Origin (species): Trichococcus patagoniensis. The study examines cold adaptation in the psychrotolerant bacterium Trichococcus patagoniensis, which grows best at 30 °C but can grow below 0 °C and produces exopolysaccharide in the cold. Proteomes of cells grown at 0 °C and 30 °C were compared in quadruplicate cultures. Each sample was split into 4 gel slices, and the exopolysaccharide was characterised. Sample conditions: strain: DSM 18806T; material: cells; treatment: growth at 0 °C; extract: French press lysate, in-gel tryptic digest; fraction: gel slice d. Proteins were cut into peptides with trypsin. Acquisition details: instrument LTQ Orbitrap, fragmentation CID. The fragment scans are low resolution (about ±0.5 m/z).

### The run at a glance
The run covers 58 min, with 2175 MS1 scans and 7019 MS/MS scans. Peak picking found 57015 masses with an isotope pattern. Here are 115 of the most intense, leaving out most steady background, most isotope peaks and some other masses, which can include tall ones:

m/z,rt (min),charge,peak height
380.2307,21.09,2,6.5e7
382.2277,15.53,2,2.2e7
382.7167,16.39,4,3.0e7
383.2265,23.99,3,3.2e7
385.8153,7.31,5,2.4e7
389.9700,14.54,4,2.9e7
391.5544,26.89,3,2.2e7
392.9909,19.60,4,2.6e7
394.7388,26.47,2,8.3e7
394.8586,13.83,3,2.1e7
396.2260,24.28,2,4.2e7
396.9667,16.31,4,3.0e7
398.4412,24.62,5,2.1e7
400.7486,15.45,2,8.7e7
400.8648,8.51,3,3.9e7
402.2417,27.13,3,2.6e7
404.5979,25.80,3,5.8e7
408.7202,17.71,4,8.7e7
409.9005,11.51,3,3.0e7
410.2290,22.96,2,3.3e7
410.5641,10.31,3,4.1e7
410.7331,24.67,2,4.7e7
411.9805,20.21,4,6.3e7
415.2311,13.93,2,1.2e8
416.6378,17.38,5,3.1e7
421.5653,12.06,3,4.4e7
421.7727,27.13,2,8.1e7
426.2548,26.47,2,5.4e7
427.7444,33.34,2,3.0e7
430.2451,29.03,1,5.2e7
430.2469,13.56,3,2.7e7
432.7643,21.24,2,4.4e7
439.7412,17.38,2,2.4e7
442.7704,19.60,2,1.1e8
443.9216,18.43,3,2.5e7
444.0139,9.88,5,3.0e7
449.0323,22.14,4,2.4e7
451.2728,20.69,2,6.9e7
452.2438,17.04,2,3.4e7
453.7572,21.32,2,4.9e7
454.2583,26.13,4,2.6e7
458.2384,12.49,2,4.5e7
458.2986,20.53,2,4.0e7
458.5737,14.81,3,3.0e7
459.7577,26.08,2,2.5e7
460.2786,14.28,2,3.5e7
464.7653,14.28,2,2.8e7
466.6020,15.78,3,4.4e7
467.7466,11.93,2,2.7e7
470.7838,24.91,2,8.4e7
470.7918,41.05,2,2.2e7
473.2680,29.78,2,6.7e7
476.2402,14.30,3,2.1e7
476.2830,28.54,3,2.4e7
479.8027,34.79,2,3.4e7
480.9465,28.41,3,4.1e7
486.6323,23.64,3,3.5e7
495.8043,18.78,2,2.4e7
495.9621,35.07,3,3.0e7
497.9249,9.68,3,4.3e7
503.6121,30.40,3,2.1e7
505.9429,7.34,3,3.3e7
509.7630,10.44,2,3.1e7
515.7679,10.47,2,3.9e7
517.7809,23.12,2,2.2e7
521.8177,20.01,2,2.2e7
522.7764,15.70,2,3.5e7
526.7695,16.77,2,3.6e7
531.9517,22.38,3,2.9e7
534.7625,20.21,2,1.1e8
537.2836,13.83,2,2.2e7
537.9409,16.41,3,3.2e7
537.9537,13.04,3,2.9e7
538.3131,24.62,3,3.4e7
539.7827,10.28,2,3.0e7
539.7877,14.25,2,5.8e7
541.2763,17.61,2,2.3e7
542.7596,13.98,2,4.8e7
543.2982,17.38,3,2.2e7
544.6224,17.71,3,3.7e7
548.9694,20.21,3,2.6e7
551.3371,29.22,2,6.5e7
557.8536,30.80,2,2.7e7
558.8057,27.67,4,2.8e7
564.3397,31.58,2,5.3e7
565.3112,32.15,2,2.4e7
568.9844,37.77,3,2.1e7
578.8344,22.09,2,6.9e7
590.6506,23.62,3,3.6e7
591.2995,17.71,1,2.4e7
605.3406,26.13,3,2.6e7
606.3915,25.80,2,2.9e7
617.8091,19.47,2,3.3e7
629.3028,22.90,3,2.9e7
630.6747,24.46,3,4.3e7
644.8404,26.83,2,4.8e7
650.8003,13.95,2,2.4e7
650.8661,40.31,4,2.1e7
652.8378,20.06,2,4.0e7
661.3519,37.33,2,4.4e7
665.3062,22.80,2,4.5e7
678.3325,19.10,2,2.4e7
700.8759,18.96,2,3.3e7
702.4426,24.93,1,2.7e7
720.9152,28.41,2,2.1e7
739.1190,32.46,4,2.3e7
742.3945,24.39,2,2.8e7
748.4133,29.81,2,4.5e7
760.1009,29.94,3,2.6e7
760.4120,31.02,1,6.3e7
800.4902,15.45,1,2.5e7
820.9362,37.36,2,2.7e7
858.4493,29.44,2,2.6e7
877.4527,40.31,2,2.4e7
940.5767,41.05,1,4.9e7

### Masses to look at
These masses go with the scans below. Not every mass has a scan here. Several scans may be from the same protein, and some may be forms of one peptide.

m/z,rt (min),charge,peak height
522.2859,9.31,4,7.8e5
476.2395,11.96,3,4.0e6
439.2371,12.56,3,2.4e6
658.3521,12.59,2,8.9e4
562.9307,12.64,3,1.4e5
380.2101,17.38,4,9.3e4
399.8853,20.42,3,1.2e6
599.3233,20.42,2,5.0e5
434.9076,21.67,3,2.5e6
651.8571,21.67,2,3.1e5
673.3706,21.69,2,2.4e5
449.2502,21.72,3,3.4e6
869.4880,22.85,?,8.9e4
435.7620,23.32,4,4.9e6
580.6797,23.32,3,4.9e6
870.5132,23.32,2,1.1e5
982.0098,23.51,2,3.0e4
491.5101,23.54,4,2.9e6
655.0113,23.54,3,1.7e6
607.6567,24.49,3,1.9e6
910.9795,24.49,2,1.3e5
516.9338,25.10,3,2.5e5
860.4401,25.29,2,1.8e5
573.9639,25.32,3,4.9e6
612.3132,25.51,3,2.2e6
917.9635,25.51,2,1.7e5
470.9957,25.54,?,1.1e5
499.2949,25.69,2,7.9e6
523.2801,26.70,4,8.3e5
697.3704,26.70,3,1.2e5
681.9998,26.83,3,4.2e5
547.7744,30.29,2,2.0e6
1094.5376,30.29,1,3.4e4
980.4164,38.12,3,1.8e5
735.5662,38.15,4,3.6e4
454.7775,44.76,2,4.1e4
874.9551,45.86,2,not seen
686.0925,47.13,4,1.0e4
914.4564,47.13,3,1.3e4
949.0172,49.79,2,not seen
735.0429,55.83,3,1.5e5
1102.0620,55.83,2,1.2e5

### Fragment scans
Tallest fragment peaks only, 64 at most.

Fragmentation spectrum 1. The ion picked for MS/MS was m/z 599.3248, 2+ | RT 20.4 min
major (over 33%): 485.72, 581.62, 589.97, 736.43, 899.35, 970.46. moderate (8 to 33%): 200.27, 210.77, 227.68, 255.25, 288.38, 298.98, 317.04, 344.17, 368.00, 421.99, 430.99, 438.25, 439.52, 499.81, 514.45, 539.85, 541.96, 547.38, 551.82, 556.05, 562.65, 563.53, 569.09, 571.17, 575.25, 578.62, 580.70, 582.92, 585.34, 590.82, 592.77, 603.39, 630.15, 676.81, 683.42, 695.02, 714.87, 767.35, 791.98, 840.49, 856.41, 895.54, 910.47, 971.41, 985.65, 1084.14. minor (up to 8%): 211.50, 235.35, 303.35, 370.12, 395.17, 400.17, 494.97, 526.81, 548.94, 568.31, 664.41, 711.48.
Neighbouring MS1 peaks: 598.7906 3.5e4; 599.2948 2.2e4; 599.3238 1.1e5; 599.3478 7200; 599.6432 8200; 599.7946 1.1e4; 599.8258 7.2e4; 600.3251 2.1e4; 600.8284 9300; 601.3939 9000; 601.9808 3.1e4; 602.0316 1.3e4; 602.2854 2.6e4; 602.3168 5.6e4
Labelled peaks: 200.27 a2, 298.98 b3, 303.35 y2, 430.99 y3, 485.72 y8++, 589.97 parent-H2O++, 736.43 y6, 767.35 b7, 895.54 b8, 899.35 y7, 970.46 y8, 971.41 y8 isotope
Call: NIAYSAFKQR (prob. 0.99)

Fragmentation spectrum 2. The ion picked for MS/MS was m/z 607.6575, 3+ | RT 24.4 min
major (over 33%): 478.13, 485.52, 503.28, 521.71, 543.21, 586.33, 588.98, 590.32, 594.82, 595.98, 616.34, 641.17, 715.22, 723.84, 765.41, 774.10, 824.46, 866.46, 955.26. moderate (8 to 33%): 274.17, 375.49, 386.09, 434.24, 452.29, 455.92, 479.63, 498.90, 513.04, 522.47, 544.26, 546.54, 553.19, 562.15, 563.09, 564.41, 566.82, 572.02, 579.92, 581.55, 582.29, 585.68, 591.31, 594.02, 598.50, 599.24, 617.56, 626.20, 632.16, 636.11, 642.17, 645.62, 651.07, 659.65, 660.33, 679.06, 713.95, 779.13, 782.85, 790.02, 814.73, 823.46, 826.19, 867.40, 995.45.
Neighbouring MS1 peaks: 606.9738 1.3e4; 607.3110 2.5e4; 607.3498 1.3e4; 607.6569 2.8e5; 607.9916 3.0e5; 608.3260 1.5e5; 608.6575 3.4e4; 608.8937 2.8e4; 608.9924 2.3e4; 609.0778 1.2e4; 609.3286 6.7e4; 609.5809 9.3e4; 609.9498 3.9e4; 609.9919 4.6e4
Labelled peaks: 274.17 y2, 478.13 b9++, 503.28 y4, 521.71 b10++, 553.19 b5-NH3 or y9-H2O++, 562.15 y9++, 599.24 y5-NH3, 616.34 y5, 626.20 y11++, 641.17 b6, 642.17 b6 isotope, 659.65 b12++, 723.84 b13++, 774.10 b14++, 779.13 y6, 790.02 y14++, 826.19 b8, 866.46 y7, 867.40 y7 isotope, 955.26 b9, 995.45 y8
Call: NKIDVAGQESYIQTVR (prob. 0.99)

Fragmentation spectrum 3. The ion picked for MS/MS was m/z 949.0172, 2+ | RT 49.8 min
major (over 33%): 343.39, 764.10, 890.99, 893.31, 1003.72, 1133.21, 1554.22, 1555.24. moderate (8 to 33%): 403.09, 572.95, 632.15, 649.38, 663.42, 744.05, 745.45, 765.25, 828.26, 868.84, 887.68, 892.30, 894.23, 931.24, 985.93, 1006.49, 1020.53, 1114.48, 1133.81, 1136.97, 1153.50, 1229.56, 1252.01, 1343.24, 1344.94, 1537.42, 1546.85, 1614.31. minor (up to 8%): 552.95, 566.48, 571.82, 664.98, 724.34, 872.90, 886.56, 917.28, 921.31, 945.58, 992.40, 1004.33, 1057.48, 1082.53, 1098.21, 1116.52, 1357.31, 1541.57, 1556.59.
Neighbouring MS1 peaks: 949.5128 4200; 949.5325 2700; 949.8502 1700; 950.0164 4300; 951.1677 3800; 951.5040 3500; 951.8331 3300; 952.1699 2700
Labelled peaks: 343.39 y3, 649.38 y6-H2O, 744.05 b6, 764.10 y7, 765.25 y7 isotope, 828.26 y14++, 890.99 b7, 893.31 y8, 894.23 y8 isotope, 1004.33 b8, 1006.49 y9, 1133.21 b9, 1153.50 y10, 1541.57 y13
Call: ELIDC(cam)LFLEPNPIPVK (prob. 0.99)

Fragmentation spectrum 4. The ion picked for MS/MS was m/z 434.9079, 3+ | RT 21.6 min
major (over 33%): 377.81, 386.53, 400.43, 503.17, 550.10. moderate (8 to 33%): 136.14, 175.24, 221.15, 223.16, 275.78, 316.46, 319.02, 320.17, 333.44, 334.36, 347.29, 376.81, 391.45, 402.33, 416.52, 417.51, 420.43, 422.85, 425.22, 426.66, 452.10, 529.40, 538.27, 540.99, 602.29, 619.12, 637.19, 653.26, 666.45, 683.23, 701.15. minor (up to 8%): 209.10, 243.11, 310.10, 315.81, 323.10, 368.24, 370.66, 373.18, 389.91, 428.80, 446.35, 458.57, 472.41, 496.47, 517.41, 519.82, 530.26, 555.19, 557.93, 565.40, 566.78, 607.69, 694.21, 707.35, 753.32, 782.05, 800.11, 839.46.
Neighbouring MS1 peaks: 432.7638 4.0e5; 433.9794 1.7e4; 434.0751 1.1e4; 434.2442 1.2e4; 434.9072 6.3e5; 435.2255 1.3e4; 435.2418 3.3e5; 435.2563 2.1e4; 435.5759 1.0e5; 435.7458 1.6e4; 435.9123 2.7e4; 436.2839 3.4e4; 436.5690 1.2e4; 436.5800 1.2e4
Labelled peaks: 136.14 immonium Y, 275.78 b5++, 319.02 b6++, 333.44 y6++, 347.29 y3, 400.43 b7++, 446.35 y4, 503.17 y5, 529.40 b10++, 550.10 b5, 566.78 y10++, 602.29 y11++, 637.19 b6, 666.45 y6, 753.32 y7
Call: VAHLESYGVTVK (prob. 0.99)

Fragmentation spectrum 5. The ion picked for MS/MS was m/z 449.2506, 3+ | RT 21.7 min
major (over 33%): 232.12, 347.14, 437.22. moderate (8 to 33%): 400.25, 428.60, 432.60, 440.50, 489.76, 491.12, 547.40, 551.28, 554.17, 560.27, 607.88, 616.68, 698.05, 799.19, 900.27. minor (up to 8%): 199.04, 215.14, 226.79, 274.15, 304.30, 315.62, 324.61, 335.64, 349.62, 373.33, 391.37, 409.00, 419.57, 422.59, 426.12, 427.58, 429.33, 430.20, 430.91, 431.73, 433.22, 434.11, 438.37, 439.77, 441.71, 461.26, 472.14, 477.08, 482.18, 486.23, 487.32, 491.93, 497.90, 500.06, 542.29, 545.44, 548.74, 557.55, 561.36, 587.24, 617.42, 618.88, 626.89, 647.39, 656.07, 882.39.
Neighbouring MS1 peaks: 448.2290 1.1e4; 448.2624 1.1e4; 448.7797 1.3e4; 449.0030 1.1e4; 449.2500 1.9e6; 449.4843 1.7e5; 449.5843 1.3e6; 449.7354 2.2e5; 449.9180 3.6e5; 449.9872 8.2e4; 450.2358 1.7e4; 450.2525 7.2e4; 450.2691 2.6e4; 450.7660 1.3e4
Labelled peaks: 199.04 a2, 232.12 y2, 324.61 y6++, 347.14 y3, 349.62 b6++, 400.25 b7++, 491.12 b9-H2O++, 551.28 y10-H2O++, 560.27 y10++, 607.88 y11-H2O++, 616.68 y11++, 698.05 b6, 799.19 b7, 900.27 b8
Call: ILKDLDTTVDGR (prob. 0.99)

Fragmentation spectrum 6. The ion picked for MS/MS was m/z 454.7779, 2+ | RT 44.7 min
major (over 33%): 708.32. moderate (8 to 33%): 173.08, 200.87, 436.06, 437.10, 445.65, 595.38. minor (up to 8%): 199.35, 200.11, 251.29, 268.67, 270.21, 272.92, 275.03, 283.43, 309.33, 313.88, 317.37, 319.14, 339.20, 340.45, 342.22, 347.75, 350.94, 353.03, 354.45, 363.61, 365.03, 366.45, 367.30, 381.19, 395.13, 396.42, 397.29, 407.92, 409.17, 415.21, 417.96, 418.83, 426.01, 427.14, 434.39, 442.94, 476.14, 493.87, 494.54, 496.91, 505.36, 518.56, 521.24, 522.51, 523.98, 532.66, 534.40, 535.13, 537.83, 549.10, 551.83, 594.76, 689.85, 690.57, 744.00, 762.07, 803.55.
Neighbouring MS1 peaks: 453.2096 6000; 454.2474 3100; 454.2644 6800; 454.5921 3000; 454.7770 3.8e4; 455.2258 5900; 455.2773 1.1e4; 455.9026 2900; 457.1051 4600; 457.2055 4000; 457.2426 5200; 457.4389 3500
Labelled peaks: 173.08 a2, 200.87 b2, 313.88 b3, 354.45 y6++, 445.65 parent-H2O++, 476.14 y4-H2O, 595.38 y5, 708.32 y6, 762.07 b7
Call: SLLTSFLK (prob. 0.90)

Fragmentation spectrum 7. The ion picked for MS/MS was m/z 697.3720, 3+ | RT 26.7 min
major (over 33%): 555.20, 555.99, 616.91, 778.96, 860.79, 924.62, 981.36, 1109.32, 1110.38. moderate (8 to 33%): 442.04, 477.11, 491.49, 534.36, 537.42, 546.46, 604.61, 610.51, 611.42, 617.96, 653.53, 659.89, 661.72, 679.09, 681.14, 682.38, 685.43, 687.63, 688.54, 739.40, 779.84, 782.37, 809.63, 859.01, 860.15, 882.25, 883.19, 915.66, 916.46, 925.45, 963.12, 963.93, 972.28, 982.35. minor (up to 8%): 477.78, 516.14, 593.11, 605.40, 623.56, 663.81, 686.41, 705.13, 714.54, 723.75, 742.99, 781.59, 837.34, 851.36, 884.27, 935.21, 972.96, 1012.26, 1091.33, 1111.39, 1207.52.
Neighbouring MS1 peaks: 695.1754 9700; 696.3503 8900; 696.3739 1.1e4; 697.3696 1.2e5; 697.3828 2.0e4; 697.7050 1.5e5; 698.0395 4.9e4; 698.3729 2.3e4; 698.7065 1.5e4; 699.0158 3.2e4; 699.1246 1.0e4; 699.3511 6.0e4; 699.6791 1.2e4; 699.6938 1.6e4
Labelled peaks: 516.14 b4-H2O, 555.20 y10++, 593.11 y5-NH3, 604.61 y11++ or b10++, 616.91 y16+++, 659.89 y17+++, 661.72 y12++, 681.14 y6 or b5, 778.96 y14++, 782.37 y7, 809.63 b14++, 851.36 y15-H2O++, 859.01 b15++, 860.79 y15++, 882.25 b7, 883.19 y8, 884.27 y8 isotope, 924.62 y16++, 972.28 b17++, 981.36 b8, 982.35 b8 isotope, 1012.26 y9, 1109.32 y10, 1110.38 y10 isotope, 1207.52 b10
Call: LEKYFSNVPETTAHVNLK (prob. 0.99)

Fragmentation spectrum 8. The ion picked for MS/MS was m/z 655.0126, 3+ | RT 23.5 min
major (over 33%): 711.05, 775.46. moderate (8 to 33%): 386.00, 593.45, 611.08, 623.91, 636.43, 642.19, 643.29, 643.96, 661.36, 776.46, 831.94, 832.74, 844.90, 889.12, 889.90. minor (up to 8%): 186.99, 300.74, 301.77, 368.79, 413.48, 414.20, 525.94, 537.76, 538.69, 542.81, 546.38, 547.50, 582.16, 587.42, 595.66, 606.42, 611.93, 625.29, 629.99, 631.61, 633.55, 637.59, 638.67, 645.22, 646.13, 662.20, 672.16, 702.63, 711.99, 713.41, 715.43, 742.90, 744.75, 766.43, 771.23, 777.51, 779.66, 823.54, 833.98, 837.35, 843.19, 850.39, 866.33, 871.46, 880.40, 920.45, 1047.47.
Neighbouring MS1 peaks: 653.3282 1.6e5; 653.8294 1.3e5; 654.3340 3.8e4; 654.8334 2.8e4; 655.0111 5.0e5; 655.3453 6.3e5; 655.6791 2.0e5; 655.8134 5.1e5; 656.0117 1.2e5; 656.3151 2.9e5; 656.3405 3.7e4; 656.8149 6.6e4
Labelled peaks: 186.99 b2, 414.20 b4, 546.38 y9++, 611.08 y10++ or b11-H2O++, 625.29 b6-NH3, 636.43 y16+++, 642.19 b6, 661.36 y11++, 711.05 y12++, 775.46 y13++, 831.94 y14++, 844.90 b15++, 889.12 y15++
Call: GENIEVTEPIRSYAEKK (prob. 0.99)

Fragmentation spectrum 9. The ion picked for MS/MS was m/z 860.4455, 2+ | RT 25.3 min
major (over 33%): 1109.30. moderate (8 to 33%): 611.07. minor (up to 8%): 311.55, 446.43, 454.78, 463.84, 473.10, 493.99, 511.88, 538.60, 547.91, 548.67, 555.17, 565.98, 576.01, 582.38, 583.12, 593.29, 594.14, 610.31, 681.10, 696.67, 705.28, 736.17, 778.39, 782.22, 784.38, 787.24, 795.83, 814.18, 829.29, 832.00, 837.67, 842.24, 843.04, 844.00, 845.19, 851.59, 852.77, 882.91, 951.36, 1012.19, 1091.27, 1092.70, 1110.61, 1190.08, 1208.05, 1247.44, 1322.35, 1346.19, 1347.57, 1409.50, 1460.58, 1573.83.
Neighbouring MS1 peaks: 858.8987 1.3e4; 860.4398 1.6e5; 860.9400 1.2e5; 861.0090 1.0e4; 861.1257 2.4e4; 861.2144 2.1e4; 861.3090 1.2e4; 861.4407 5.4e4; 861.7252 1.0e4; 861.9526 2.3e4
Compared with scan 7, this peptide measures about 370.22 Da lighter. Recurring here: that scan's y10 and y10++. Shifted by that mass, divided by the ion's charge: that scan's b7 to 511.88 (b4 here), b8 to 611.07 (b5 here), b17++ to 787.24 (b14++ here).
Labelled peaks: 511.88 b4, 555.17 y10++, 583.12 a5, 594.14 b5-NH3, 610.31 y5, 611.07 b5, 705.28 y13++, 787.24 b14++, 1091.27 y10-H2O, 1109.30 y10, 1247.44 b11, 1322.35 y12, 1460.58 b13
Call: YFSNVPETTAHVNLK (prob. 0.99)

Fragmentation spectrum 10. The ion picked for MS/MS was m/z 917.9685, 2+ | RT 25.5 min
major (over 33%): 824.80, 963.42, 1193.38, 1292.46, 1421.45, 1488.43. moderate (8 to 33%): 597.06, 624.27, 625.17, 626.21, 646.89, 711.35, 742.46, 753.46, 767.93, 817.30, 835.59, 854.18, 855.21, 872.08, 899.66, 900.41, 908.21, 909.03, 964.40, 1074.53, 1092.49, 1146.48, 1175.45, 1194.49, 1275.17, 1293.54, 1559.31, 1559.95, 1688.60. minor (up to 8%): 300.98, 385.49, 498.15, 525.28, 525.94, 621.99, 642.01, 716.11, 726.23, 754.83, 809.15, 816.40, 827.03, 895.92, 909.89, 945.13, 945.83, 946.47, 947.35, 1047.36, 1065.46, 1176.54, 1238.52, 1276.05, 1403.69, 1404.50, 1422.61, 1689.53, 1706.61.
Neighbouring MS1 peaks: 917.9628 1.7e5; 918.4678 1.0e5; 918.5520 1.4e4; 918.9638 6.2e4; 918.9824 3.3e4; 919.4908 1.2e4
Against scan 8, this peptide measures about 128.09 Da lighter. Recurring here: scan 8's b6. Moved by the same mass, divided by the ion's charge: that scan's y12++ to 646.89 (y11++ here), y13++ to 711.35 (y12++ here), y14++ to 767.93 (y13++ here), y15++ to 824.80 (y14++ here).
Labelled peaks: 300.98 b3, 525.94 b5-NH3, 597.06 y5, 624.27 b6-H2O, 625.17 b6-NH3, 642.01 b6, 646.89 y11++, 711.35 y12++, 726.23 b7-NH3, 753.46 y6, 767.93 y13++, 824.80 y14++, 854.18 b8-H2O, 872.08 b8, 909.03 parent-H2O++, 946.47 y8-NH3, 947.35 y8-NH3 isotope, 963.42 y8, 964.40 y8 isotope, 1065.46 b10-NH3, 1092.49 y9, 1175.45 y10-H2O, 1176.54 y10-H2O isotope, 1193.38 y10, 1194.49 y10 isotope, 1238.52 b11, 1292.46 y11, 1293.54 y11 isotope, 1403.69 y12-H2O, 1404.50 y12-NH3, 1421.45 y12, 1422.61 y12 isotope, 1488.43 b13, 1688.60 b15, 1689.53 b15 isotope
Call: GENIEVTEPIRSYAEK (prob. 0.99)

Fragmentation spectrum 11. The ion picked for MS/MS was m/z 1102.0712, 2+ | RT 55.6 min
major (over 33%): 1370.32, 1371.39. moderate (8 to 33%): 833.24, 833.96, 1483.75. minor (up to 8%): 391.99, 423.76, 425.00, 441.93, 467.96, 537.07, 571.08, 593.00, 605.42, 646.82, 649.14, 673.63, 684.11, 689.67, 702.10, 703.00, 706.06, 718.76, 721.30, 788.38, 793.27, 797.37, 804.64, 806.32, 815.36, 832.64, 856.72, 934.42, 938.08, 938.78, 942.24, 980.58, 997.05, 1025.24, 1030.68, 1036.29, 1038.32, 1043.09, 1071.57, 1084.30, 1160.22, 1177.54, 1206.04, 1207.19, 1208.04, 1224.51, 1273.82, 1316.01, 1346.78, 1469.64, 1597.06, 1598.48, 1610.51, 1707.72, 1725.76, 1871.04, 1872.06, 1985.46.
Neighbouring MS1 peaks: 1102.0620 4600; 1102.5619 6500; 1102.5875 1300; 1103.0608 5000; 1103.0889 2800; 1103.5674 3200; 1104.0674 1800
Labelled peaks: 593.00 y6, 702.10 b7-H2O, 706.06 y7, 833.24 b8, 997.05 y9, 1025.24 b10-H2O, 1030.68 y18++, 1043.09 b10, 1160.22 y10, 1370.32 y12, 1371.39 y12 isotope, 1483.75 y13, 1598.48 y14, 1610.51 b14, 1707.72 b16-NH3
Call: AAADYLDIPLYQYLGGFNAK (prob. 0.99)

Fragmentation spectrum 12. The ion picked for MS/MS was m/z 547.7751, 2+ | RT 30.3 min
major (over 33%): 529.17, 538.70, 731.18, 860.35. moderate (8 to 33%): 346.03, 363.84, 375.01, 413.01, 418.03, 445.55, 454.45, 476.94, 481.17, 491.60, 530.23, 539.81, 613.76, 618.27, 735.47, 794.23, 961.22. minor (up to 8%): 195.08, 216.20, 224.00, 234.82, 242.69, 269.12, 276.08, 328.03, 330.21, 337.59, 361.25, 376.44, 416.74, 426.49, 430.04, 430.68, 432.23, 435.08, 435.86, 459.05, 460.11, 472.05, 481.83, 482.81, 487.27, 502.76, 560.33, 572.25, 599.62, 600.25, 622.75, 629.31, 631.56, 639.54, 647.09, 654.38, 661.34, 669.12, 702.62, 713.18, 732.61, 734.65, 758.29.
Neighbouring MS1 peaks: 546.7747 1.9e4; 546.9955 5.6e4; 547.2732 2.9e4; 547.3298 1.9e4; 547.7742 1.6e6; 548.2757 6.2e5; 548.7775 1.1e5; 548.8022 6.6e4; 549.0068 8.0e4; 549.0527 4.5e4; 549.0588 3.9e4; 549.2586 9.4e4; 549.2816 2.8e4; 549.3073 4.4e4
Labelled peaks: 234.82 y2, 346.03 y3-H2O, 363.84 y3, 430.04 b4-H2O, 459.05 y4-H2O, 476.94 y4, 481.17 b9++ or y9-H2O++, 538.70 parent-H2O++, 600.25 b6-H2O, 618.27 b6, 647.09 y6, 713.18 b7-H2O, 731.18 b7, 794.23 y7, 860.35 b8, 961.22 b9
Call: DGKFGLIETD (prob. 0.99)

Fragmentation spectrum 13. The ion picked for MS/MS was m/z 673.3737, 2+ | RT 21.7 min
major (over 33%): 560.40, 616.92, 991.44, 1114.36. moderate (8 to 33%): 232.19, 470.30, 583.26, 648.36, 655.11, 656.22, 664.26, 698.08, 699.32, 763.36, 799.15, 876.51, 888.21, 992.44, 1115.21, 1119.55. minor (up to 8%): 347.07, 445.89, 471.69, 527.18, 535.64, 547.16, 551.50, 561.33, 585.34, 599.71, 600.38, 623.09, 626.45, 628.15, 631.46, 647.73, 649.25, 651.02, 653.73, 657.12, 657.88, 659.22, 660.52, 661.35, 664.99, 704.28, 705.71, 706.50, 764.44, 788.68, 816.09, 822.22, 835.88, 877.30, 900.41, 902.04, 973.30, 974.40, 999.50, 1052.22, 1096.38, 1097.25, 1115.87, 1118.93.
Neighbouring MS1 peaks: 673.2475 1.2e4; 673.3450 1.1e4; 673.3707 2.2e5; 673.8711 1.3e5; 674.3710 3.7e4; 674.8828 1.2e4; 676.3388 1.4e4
Same neutral mass as scan 5, at another charge and at about the same time. Shared peaks include that scan's b8, y2, y3, y10++ and y11++.
Labelled peaks: 232.19 y2, 347.07 y3, 470.30 b4, 547.16 y5, 560.40 y10++, 583.26 b5, 616.92 y11++, 648.36 y6, 649.25 y6 isotope, 664.26 parent-H2O++, 763.36 y7, 764.44 y7 isotope, 876.51 y8, 900.41 b8, 974.40 y9-NH3, 991.44 y9, 992.44 y9 isotope, 999.50 b9, 1114.36 b10, 1115.21 b10 isotope, 1119.55 y10
Call: ILKDLDTTVDGR (prob. 0.99)

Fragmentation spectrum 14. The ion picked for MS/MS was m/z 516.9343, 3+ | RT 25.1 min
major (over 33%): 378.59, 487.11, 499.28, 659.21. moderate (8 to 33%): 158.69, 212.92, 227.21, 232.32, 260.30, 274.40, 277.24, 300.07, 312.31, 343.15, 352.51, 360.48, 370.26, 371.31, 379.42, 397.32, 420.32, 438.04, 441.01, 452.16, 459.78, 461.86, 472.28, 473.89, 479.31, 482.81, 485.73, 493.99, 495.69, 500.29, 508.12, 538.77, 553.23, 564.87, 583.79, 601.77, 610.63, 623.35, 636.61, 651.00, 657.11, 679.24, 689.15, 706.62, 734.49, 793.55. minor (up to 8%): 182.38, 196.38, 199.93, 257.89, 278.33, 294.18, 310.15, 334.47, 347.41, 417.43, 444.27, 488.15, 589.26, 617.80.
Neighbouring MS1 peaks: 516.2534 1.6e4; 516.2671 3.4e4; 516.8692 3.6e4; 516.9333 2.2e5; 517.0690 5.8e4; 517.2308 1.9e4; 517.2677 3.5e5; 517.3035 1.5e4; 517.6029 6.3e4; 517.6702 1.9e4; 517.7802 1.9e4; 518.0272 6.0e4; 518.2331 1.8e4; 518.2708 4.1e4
Labelled peaks: 232.32 y2, 347.41 y3, 378.59 b6++, 397.32 y7++, 601.77 b10++, 657.11 y11++, 659.21 b11++, 706.62 y12++, 793.55 y7
Call: HVDKIYFAEVDGR (prob. 0.98)

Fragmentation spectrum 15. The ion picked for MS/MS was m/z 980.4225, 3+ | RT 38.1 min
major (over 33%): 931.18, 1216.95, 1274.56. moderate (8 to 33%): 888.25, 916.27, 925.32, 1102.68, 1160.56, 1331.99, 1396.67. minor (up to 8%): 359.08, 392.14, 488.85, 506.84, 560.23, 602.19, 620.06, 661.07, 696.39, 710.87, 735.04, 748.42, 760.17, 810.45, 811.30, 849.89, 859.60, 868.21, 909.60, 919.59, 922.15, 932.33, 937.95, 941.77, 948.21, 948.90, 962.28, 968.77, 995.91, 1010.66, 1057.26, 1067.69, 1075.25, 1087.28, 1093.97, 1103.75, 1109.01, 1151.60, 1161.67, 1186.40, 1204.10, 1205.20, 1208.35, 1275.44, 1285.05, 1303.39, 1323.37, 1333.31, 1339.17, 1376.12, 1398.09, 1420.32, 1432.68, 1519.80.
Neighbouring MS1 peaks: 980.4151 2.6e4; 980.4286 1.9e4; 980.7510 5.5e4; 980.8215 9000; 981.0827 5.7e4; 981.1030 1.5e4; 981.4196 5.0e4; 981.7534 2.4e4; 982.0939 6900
Labelled peaks: 506.84 y4, 620.06 y5, 661.07 b11++, 735.04 y6, 760.17 y13++, 868.21 b15++, 888.25 b23+++, 916.27 y16-NH3++ or y16-H2O++, 925.32 y16++ or b24-H2O+++, 931.18 b24+++, 941.77 b16++, 1010.66 b17++, 1057.26 y9, 1093.97 b19-H2O++, 1102.68 b19++, 1160.56 b20++, 1216.95 b21++, 1274.56 b22++, 1331.99 b23++, 1396.67 b24++
Call: TM(ox)LEKLEDDDDVSEVFHNADLDDEE (prob. 0.99)

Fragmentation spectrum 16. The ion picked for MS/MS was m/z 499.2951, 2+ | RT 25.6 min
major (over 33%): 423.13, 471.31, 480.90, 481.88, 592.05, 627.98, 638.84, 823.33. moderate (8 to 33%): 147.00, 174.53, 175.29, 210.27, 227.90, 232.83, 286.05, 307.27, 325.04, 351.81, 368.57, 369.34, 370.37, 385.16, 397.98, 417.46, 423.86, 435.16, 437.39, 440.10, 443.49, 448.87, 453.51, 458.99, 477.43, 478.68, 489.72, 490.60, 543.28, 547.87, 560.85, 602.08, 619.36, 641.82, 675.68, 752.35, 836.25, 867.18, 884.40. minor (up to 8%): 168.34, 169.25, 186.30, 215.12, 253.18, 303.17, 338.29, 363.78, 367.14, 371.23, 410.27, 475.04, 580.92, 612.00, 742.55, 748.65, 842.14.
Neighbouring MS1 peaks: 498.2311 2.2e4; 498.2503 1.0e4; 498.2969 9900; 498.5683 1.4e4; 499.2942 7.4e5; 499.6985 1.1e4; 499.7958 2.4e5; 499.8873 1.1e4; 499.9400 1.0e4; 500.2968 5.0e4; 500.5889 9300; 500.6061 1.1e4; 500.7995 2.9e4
Labelled peaks: none
Call: unassigned

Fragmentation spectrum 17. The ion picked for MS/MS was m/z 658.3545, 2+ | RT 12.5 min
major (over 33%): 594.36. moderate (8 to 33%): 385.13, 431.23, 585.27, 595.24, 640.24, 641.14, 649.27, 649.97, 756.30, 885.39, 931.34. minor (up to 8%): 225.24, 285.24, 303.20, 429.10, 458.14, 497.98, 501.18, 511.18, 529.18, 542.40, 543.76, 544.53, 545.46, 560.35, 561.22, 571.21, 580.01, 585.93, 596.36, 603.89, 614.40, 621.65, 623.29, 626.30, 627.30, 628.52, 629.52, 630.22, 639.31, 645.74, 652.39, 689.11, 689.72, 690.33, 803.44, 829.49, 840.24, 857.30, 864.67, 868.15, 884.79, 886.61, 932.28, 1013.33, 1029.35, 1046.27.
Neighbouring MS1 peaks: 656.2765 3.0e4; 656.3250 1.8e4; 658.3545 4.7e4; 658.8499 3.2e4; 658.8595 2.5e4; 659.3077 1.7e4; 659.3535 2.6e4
Labelled peaks: 303.20 y2, 385.13 b3, 431.23 y3, 560.35 y4, 561.22 y4 isotope, 571.21 y9-H2O++, 585.27 b9++, 627.30 b5, 649.27 parent-H2O++, 756.30 b6, 885.39 b7, 931.34 y7, 932.28 y7 isotope, 1013.33 b8
Call: RIDIEEEQRK (prob. 0.99)

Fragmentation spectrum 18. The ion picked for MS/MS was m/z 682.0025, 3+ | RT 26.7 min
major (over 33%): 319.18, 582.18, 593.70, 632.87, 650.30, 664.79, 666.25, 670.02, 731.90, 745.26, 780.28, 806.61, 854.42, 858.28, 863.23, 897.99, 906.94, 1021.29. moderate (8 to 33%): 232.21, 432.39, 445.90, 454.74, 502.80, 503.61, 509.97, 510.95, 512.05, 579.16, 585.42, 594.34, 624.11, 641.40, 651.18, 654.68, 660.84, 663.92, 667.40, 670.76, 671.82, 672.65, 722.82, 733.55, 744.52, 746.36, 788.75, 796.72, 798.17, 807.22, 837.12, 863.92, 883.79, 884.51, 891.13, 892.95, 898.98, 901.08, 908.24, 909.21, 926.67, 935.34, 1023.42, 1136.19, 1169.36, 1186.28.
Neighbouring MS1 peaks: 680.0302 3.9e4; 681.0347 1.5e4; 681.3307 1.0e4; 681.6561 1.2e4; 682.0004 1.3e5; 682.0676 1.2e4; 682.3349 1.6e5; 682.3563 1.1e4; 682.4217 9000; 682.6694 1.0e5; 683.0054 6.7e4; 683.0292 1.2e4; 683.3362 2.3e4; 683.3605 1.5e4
Labelled peaks: 232.21 y2, 319.18 y3, 454.74 y8++, 512.05 y9++, 579.16 y5, 582.18 b5, 593.70 y10++, 632.87 b10++, 650.30 y11++, 666.25 y6, 667.40 y6 isotope, 731.90 y12++, 733.55 b12++, 745.26 b6, 746.36 b6 isotope, 780.28 y7, 788.75 y13++, 806.61 b13++, 837.12 y14++, 854.42 b14-H2O++, 858.28 b7, 863.23 b14++, 897.99 b15-H2O++, 901.08 y15++, 906.94 b15++, 908.24 y8, 909.21 y8 isotope, 935.34 b16++, 1021.29 b8, 1023.42 y9, 1186.28 y10
Call: KDQPIYLYDQNSM(ox)LSGR (prob. 0.99)

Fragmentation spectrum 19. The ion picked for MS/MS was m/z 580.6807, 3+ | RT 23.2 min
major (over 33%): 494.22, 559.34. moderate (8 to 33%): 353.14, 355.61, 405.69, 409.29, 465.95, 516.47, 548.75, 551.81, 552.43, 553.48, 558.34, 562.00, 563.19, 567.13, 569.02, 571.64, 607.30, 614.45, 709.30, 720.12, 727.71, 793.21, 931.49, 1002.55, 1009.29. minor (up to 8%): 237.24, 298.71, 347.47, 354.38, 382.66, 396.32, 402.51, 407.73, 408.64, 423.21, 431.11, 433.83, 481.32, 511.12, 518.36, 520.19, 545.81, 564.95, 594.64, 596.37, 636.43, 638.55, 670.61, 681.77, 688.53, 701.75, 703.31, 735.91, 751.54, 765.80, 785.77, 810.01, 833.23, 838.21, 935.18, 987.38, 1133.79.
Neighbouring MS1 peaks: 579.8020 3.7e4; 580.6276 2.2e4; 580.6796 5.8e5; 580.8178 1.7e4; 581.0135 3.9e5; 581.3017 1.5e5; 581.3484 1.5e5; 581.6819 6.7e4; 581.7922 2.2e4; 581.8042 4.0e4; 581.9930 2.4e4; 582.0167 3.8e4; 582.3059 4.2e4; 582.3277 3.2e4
Labelled peaks: 355.61 b6++, 405.69 b7++, 465.95 y8++, 494.22 y4, 516.47 y9++, 558.34 b10-H2O++, 567.13 b10++, 607.30 y5, 703.31 y6-NH3, 709.30 b6, 720.12 y6, 735.91 y13++, 1002.55 b9-H2O, 1133.79 b10
Call: LRPVKDTPIIIM(ox)TAR (prob. 0.99)

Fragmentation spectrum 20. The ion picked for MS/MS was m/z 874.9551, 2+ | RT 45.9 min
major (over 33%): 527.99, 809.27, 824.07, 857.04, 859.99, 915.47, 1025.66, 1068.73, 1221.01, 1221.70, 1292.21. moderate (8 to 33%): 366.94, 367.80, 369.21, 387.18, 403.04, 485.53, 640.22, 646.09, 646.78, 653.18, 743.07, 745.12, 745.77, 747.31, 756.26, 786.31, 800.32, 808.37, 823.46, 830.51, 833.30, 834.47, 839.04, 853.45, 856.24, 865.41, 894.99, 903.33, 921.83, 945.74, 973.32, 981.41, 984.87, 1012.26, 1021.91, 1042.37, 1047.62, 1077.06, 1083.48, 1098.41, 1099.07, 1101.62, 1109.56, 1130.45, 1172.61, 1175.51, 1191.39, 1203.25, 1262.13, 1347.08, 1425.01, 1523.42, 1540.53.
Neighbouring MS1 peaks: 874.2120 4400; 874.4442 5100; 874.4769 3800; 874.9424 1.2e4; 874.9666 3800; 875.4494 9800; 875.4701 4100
Labelled peaks: none
Call: none found

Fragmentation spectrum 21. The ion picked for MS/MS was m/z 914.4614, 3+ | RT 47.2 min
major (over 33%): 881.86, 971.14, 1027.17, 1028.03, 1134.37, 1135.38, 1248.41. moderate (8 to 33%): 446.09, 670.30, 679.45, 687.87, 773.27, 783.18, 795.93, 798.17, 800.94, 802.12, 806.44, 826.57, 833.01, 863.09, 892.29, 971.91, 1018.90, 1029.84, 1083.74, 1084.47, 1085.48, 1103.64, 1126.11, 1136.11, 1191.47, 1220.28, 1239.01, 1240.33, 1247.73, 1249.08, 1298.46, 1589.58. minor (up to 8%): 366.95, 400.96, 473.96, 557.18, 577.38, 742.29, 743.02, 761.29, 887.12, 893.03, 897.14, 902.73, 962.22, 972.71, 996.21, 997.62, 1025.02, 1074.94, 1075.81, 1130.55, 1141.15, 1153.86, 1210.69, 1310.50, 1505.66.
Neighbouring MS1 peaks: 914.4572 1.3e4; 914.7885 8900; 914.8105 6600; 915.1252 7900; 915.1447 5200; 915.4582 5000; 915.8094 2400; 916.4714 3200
Labelled peaks: 557.18 b6-H2O, 577.38 y10++, 670.30 b7-H2O, 742.29 y13++, 806.44 y14++, 863.09 y15++, 881.86 y24+++, 971.14 y17++, 1027.17 y18++, 1074.94 y19-H2O++, 1084.47 y19++, 1130.55 b11, 1134.37 y20++, 1191.47 y21++, 1248.41 y23++
Call: VFGGLTLLDTLQSQDGIAAM(ox)KEDM(ox)R (prob. 0.90)

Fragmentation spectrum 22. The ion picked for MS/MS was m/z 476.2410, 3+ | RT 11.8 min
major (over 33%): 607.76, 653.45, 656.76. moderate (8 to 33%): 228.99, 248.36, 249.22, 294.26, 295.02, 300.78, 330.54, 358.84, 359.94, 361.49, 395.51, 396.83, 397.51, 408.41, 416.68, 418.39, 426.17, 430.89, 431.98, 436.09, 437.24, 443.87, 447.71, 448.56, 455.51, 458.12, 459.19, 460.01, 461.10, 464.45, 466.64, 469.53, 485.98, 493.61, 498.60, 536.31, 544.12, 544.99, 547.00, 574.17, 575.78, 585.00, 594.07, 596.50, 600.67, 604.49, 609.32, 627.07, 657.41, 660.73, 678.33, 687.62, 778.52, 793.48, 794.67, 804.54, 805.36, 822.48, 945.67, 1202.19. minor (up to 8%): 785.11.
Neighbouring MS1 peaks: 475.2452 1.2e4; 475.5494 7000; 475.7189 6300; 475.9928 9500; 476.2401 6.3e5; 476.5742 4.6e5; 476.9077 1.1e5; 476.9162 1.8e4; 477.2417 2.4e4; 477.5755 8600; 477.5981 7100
Labelled peaks: none
Call: unknown

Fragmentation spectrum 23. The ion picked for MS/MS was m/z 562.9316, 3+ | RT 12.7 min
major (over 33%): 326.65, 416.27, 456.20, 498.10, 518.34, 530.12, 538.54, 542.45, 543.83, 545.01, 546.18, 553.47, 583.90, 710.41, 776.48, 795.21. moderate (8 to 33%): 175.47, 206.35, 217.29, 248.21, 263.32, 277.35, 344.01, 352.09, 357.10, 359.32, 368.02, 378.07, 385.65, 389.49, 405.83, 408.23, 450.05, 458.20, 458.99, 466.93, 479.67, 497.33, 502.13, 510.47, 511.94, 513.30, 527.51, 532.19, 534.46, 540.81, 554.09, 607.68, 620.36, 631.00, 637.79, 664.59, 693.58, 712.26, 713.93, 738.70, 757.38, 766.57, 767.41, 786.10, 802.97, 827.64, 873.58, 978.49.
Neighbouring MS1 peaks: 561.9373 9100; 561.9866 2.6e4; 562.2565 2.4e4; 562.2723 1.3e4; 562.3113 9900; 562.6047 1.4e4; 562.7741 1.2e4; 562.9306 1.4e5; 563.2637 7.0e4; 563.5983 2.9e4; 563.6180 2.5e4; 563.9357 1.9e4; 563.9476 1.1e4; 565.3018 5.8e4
Labelled peaks: none
Call: no reliable match

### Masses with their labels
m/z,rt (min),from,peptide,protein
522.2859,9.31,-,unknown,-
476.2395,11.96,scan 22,unknown,-
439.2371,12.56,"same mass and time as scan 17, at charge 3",RIDIEEEQRK,DNA-binding response OmpR family regulator (A0A2T5ILF3)
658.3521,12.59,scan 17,RIDIEEEQRK,DNA-binding response OmpR family regulator (A0A2T5ILF3)
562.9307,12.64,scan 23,unknown,-
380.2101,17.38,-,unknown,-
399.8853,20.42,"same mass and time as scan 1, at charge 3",NIAYSAFKQR,Rhodanese-related sulfurtransferase (A0A2T5ILE6)
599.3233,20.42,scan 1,NIAYSAFKQR,Rhodanese-related sulfurtransferase (A0A2T5ILE6)
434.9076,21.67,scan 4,VAHLESYGVTVK,3-oxoacyl-[acyl-carrier-protein] reductase (A0A2T5IKF3)
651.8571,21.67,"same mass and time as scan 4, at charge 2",VAHLESYGVTVK,3-oxoacyl-[acyl-carrier-protein] reductase (A0A2T5IKF3)
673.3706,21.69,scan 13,ILKDLDTTVDGR,Hypoxanthine phosphoribosyltransferase (A0A2T5IP94)
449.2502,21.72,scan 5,ILKDLDTTVDGR,Hypoxanthine phosphoribosyltransferase (A0A2T5IP94)
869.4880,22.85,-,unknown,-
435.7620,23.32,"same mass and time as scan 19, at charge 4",LRPVKDTPIIIM(ox)TAR,DNA-binding response OmpR family regulator (A0A2T5ILF3)
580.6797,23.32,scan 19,LRPVKDTPIIIM(ox)TAR,DNA-binding response OmpR family regulator (A0A2T5ILF3)
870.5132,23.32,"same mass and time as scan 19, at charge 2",LRPVKDTPIIIM(ox)TAR,DNA-binding response OmpR family regulator (A0A2T5ILF3)
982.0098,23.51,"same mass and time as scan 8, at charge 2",GENIEVTEPIRSYAEKK,hpf
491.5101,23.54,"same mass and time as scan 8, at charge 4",GENIEVTEPIRSYAEKK,hpf
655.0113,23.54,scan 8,GENIEVTEPIRSYAEKK,hpf
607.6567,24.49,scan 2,NKIDVAGQESYIQTVR,DNA-binding response OmpR family regulator (A0A2T5ILF3)
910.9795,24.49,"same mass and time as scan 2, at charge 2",NKIDVAGQESYIQTVR,DNA-binding response OmpR family regulator (A0A2T5ILF3)
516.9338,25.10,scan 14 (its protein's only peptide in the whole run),HVDKIYFAEVDGR,Pseudouridine synthase (A0A2T5IKM2) (rests on one peptide)
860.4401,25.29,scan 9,YFSNVPETTAHVNLK,hpf
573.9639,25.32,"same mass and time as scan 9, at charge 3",YFSNVPETTAHVNLK,hpf
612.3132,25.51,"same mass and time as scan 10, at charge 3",GENIEVTEPIRSYAEK,hpf
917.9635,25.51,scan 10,GENIEVTEPIRSYAEK,hpf
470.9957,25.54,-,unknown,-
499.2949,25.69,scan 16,unknown,-
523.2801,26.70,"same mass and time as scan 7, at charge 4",LEKYFSNVPETTAHVNLK,hpf
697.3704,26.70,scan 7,LEKYFSNVPETTAHVNLK,hpf
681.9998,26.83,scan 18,KDQPIYLYDQNSM(ox)LSGR,Rhodanese-related sulfurtransferase (A0A2T5ILE6)
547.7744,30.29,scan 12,DGKFGLIETD,hpf
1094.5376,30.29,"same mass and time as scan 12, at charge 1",DGKFGLIETD,hpf
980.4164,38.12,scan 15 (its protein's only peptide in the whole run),TM(ox)LEKLEDDDDVSEVFHNADLDDEE,Probable transcriptional regulatory protein C8U37_109109 (A0A2T5IKK8) (rests on one peptide)
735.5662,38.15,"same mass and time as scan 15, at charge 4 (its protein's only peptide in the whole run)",TM(ox)LEKLEDDDDVSEVFHNADLDDEE,Probable transcriptional regulatory protein C8U37_109109 (A0A2T5IKK8) (rests on one peptide)
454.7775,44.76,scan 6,SLLTSFLK,Uncharacterized protein DUF4230 (A0A2T5IEH3)
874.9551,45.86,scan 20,unknown,-
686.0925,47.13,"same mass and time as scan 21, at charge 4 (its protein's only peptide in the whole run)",VFGGLTLLDTLQSQDGIAAM(ox)KEDM(ox)R,Ribonucleoside-diphosphate reductase subunit beta (A0A2T5IBP8) (rests on one peptide)
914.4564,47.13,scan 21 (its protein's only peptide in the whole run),VFGGLTLLDTLQSQDGIAAM(ox)KEDM(ox)R,Ribonucleoside-diphosphate reductase subunit beta (A0A2T5IBP8) (rests on one peptide)
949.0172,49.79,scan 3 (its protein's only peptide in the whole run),ELIDC(cam)LFLEPNPIPVK,dapA (rests on one peptide)
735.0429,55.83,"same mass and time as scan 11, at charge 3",AAADYLDIPLYQYLGGFNAK,eno
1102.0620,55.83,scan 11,AAADYLDIPLYQYLGGFNAK,eno

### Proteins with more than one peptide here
- Scans 1 and 18: 2 peptides of Rhodanese-related sulfurtransferase (C8U37_10719, A0A2T5ILE6). These scans cover residues 71-80 and 86-102 of its 133 residues.
- Scans 2, 17 and 19: 3 peptides of DNA-binding response OmpR family regulator (C8U37_10722, A0A2T5ILF3). These scans cover residues 72-86, 123-132 and 210-225 of its 233 residues.
- Scans 7, 8, 9, 10 and 12: 5 peptides of Ribosome hibernation promoting factor (hpf, A0A2T5IMJ6). These scans cover residues 8-24, 28-45 and 176-185 of its 185 residues.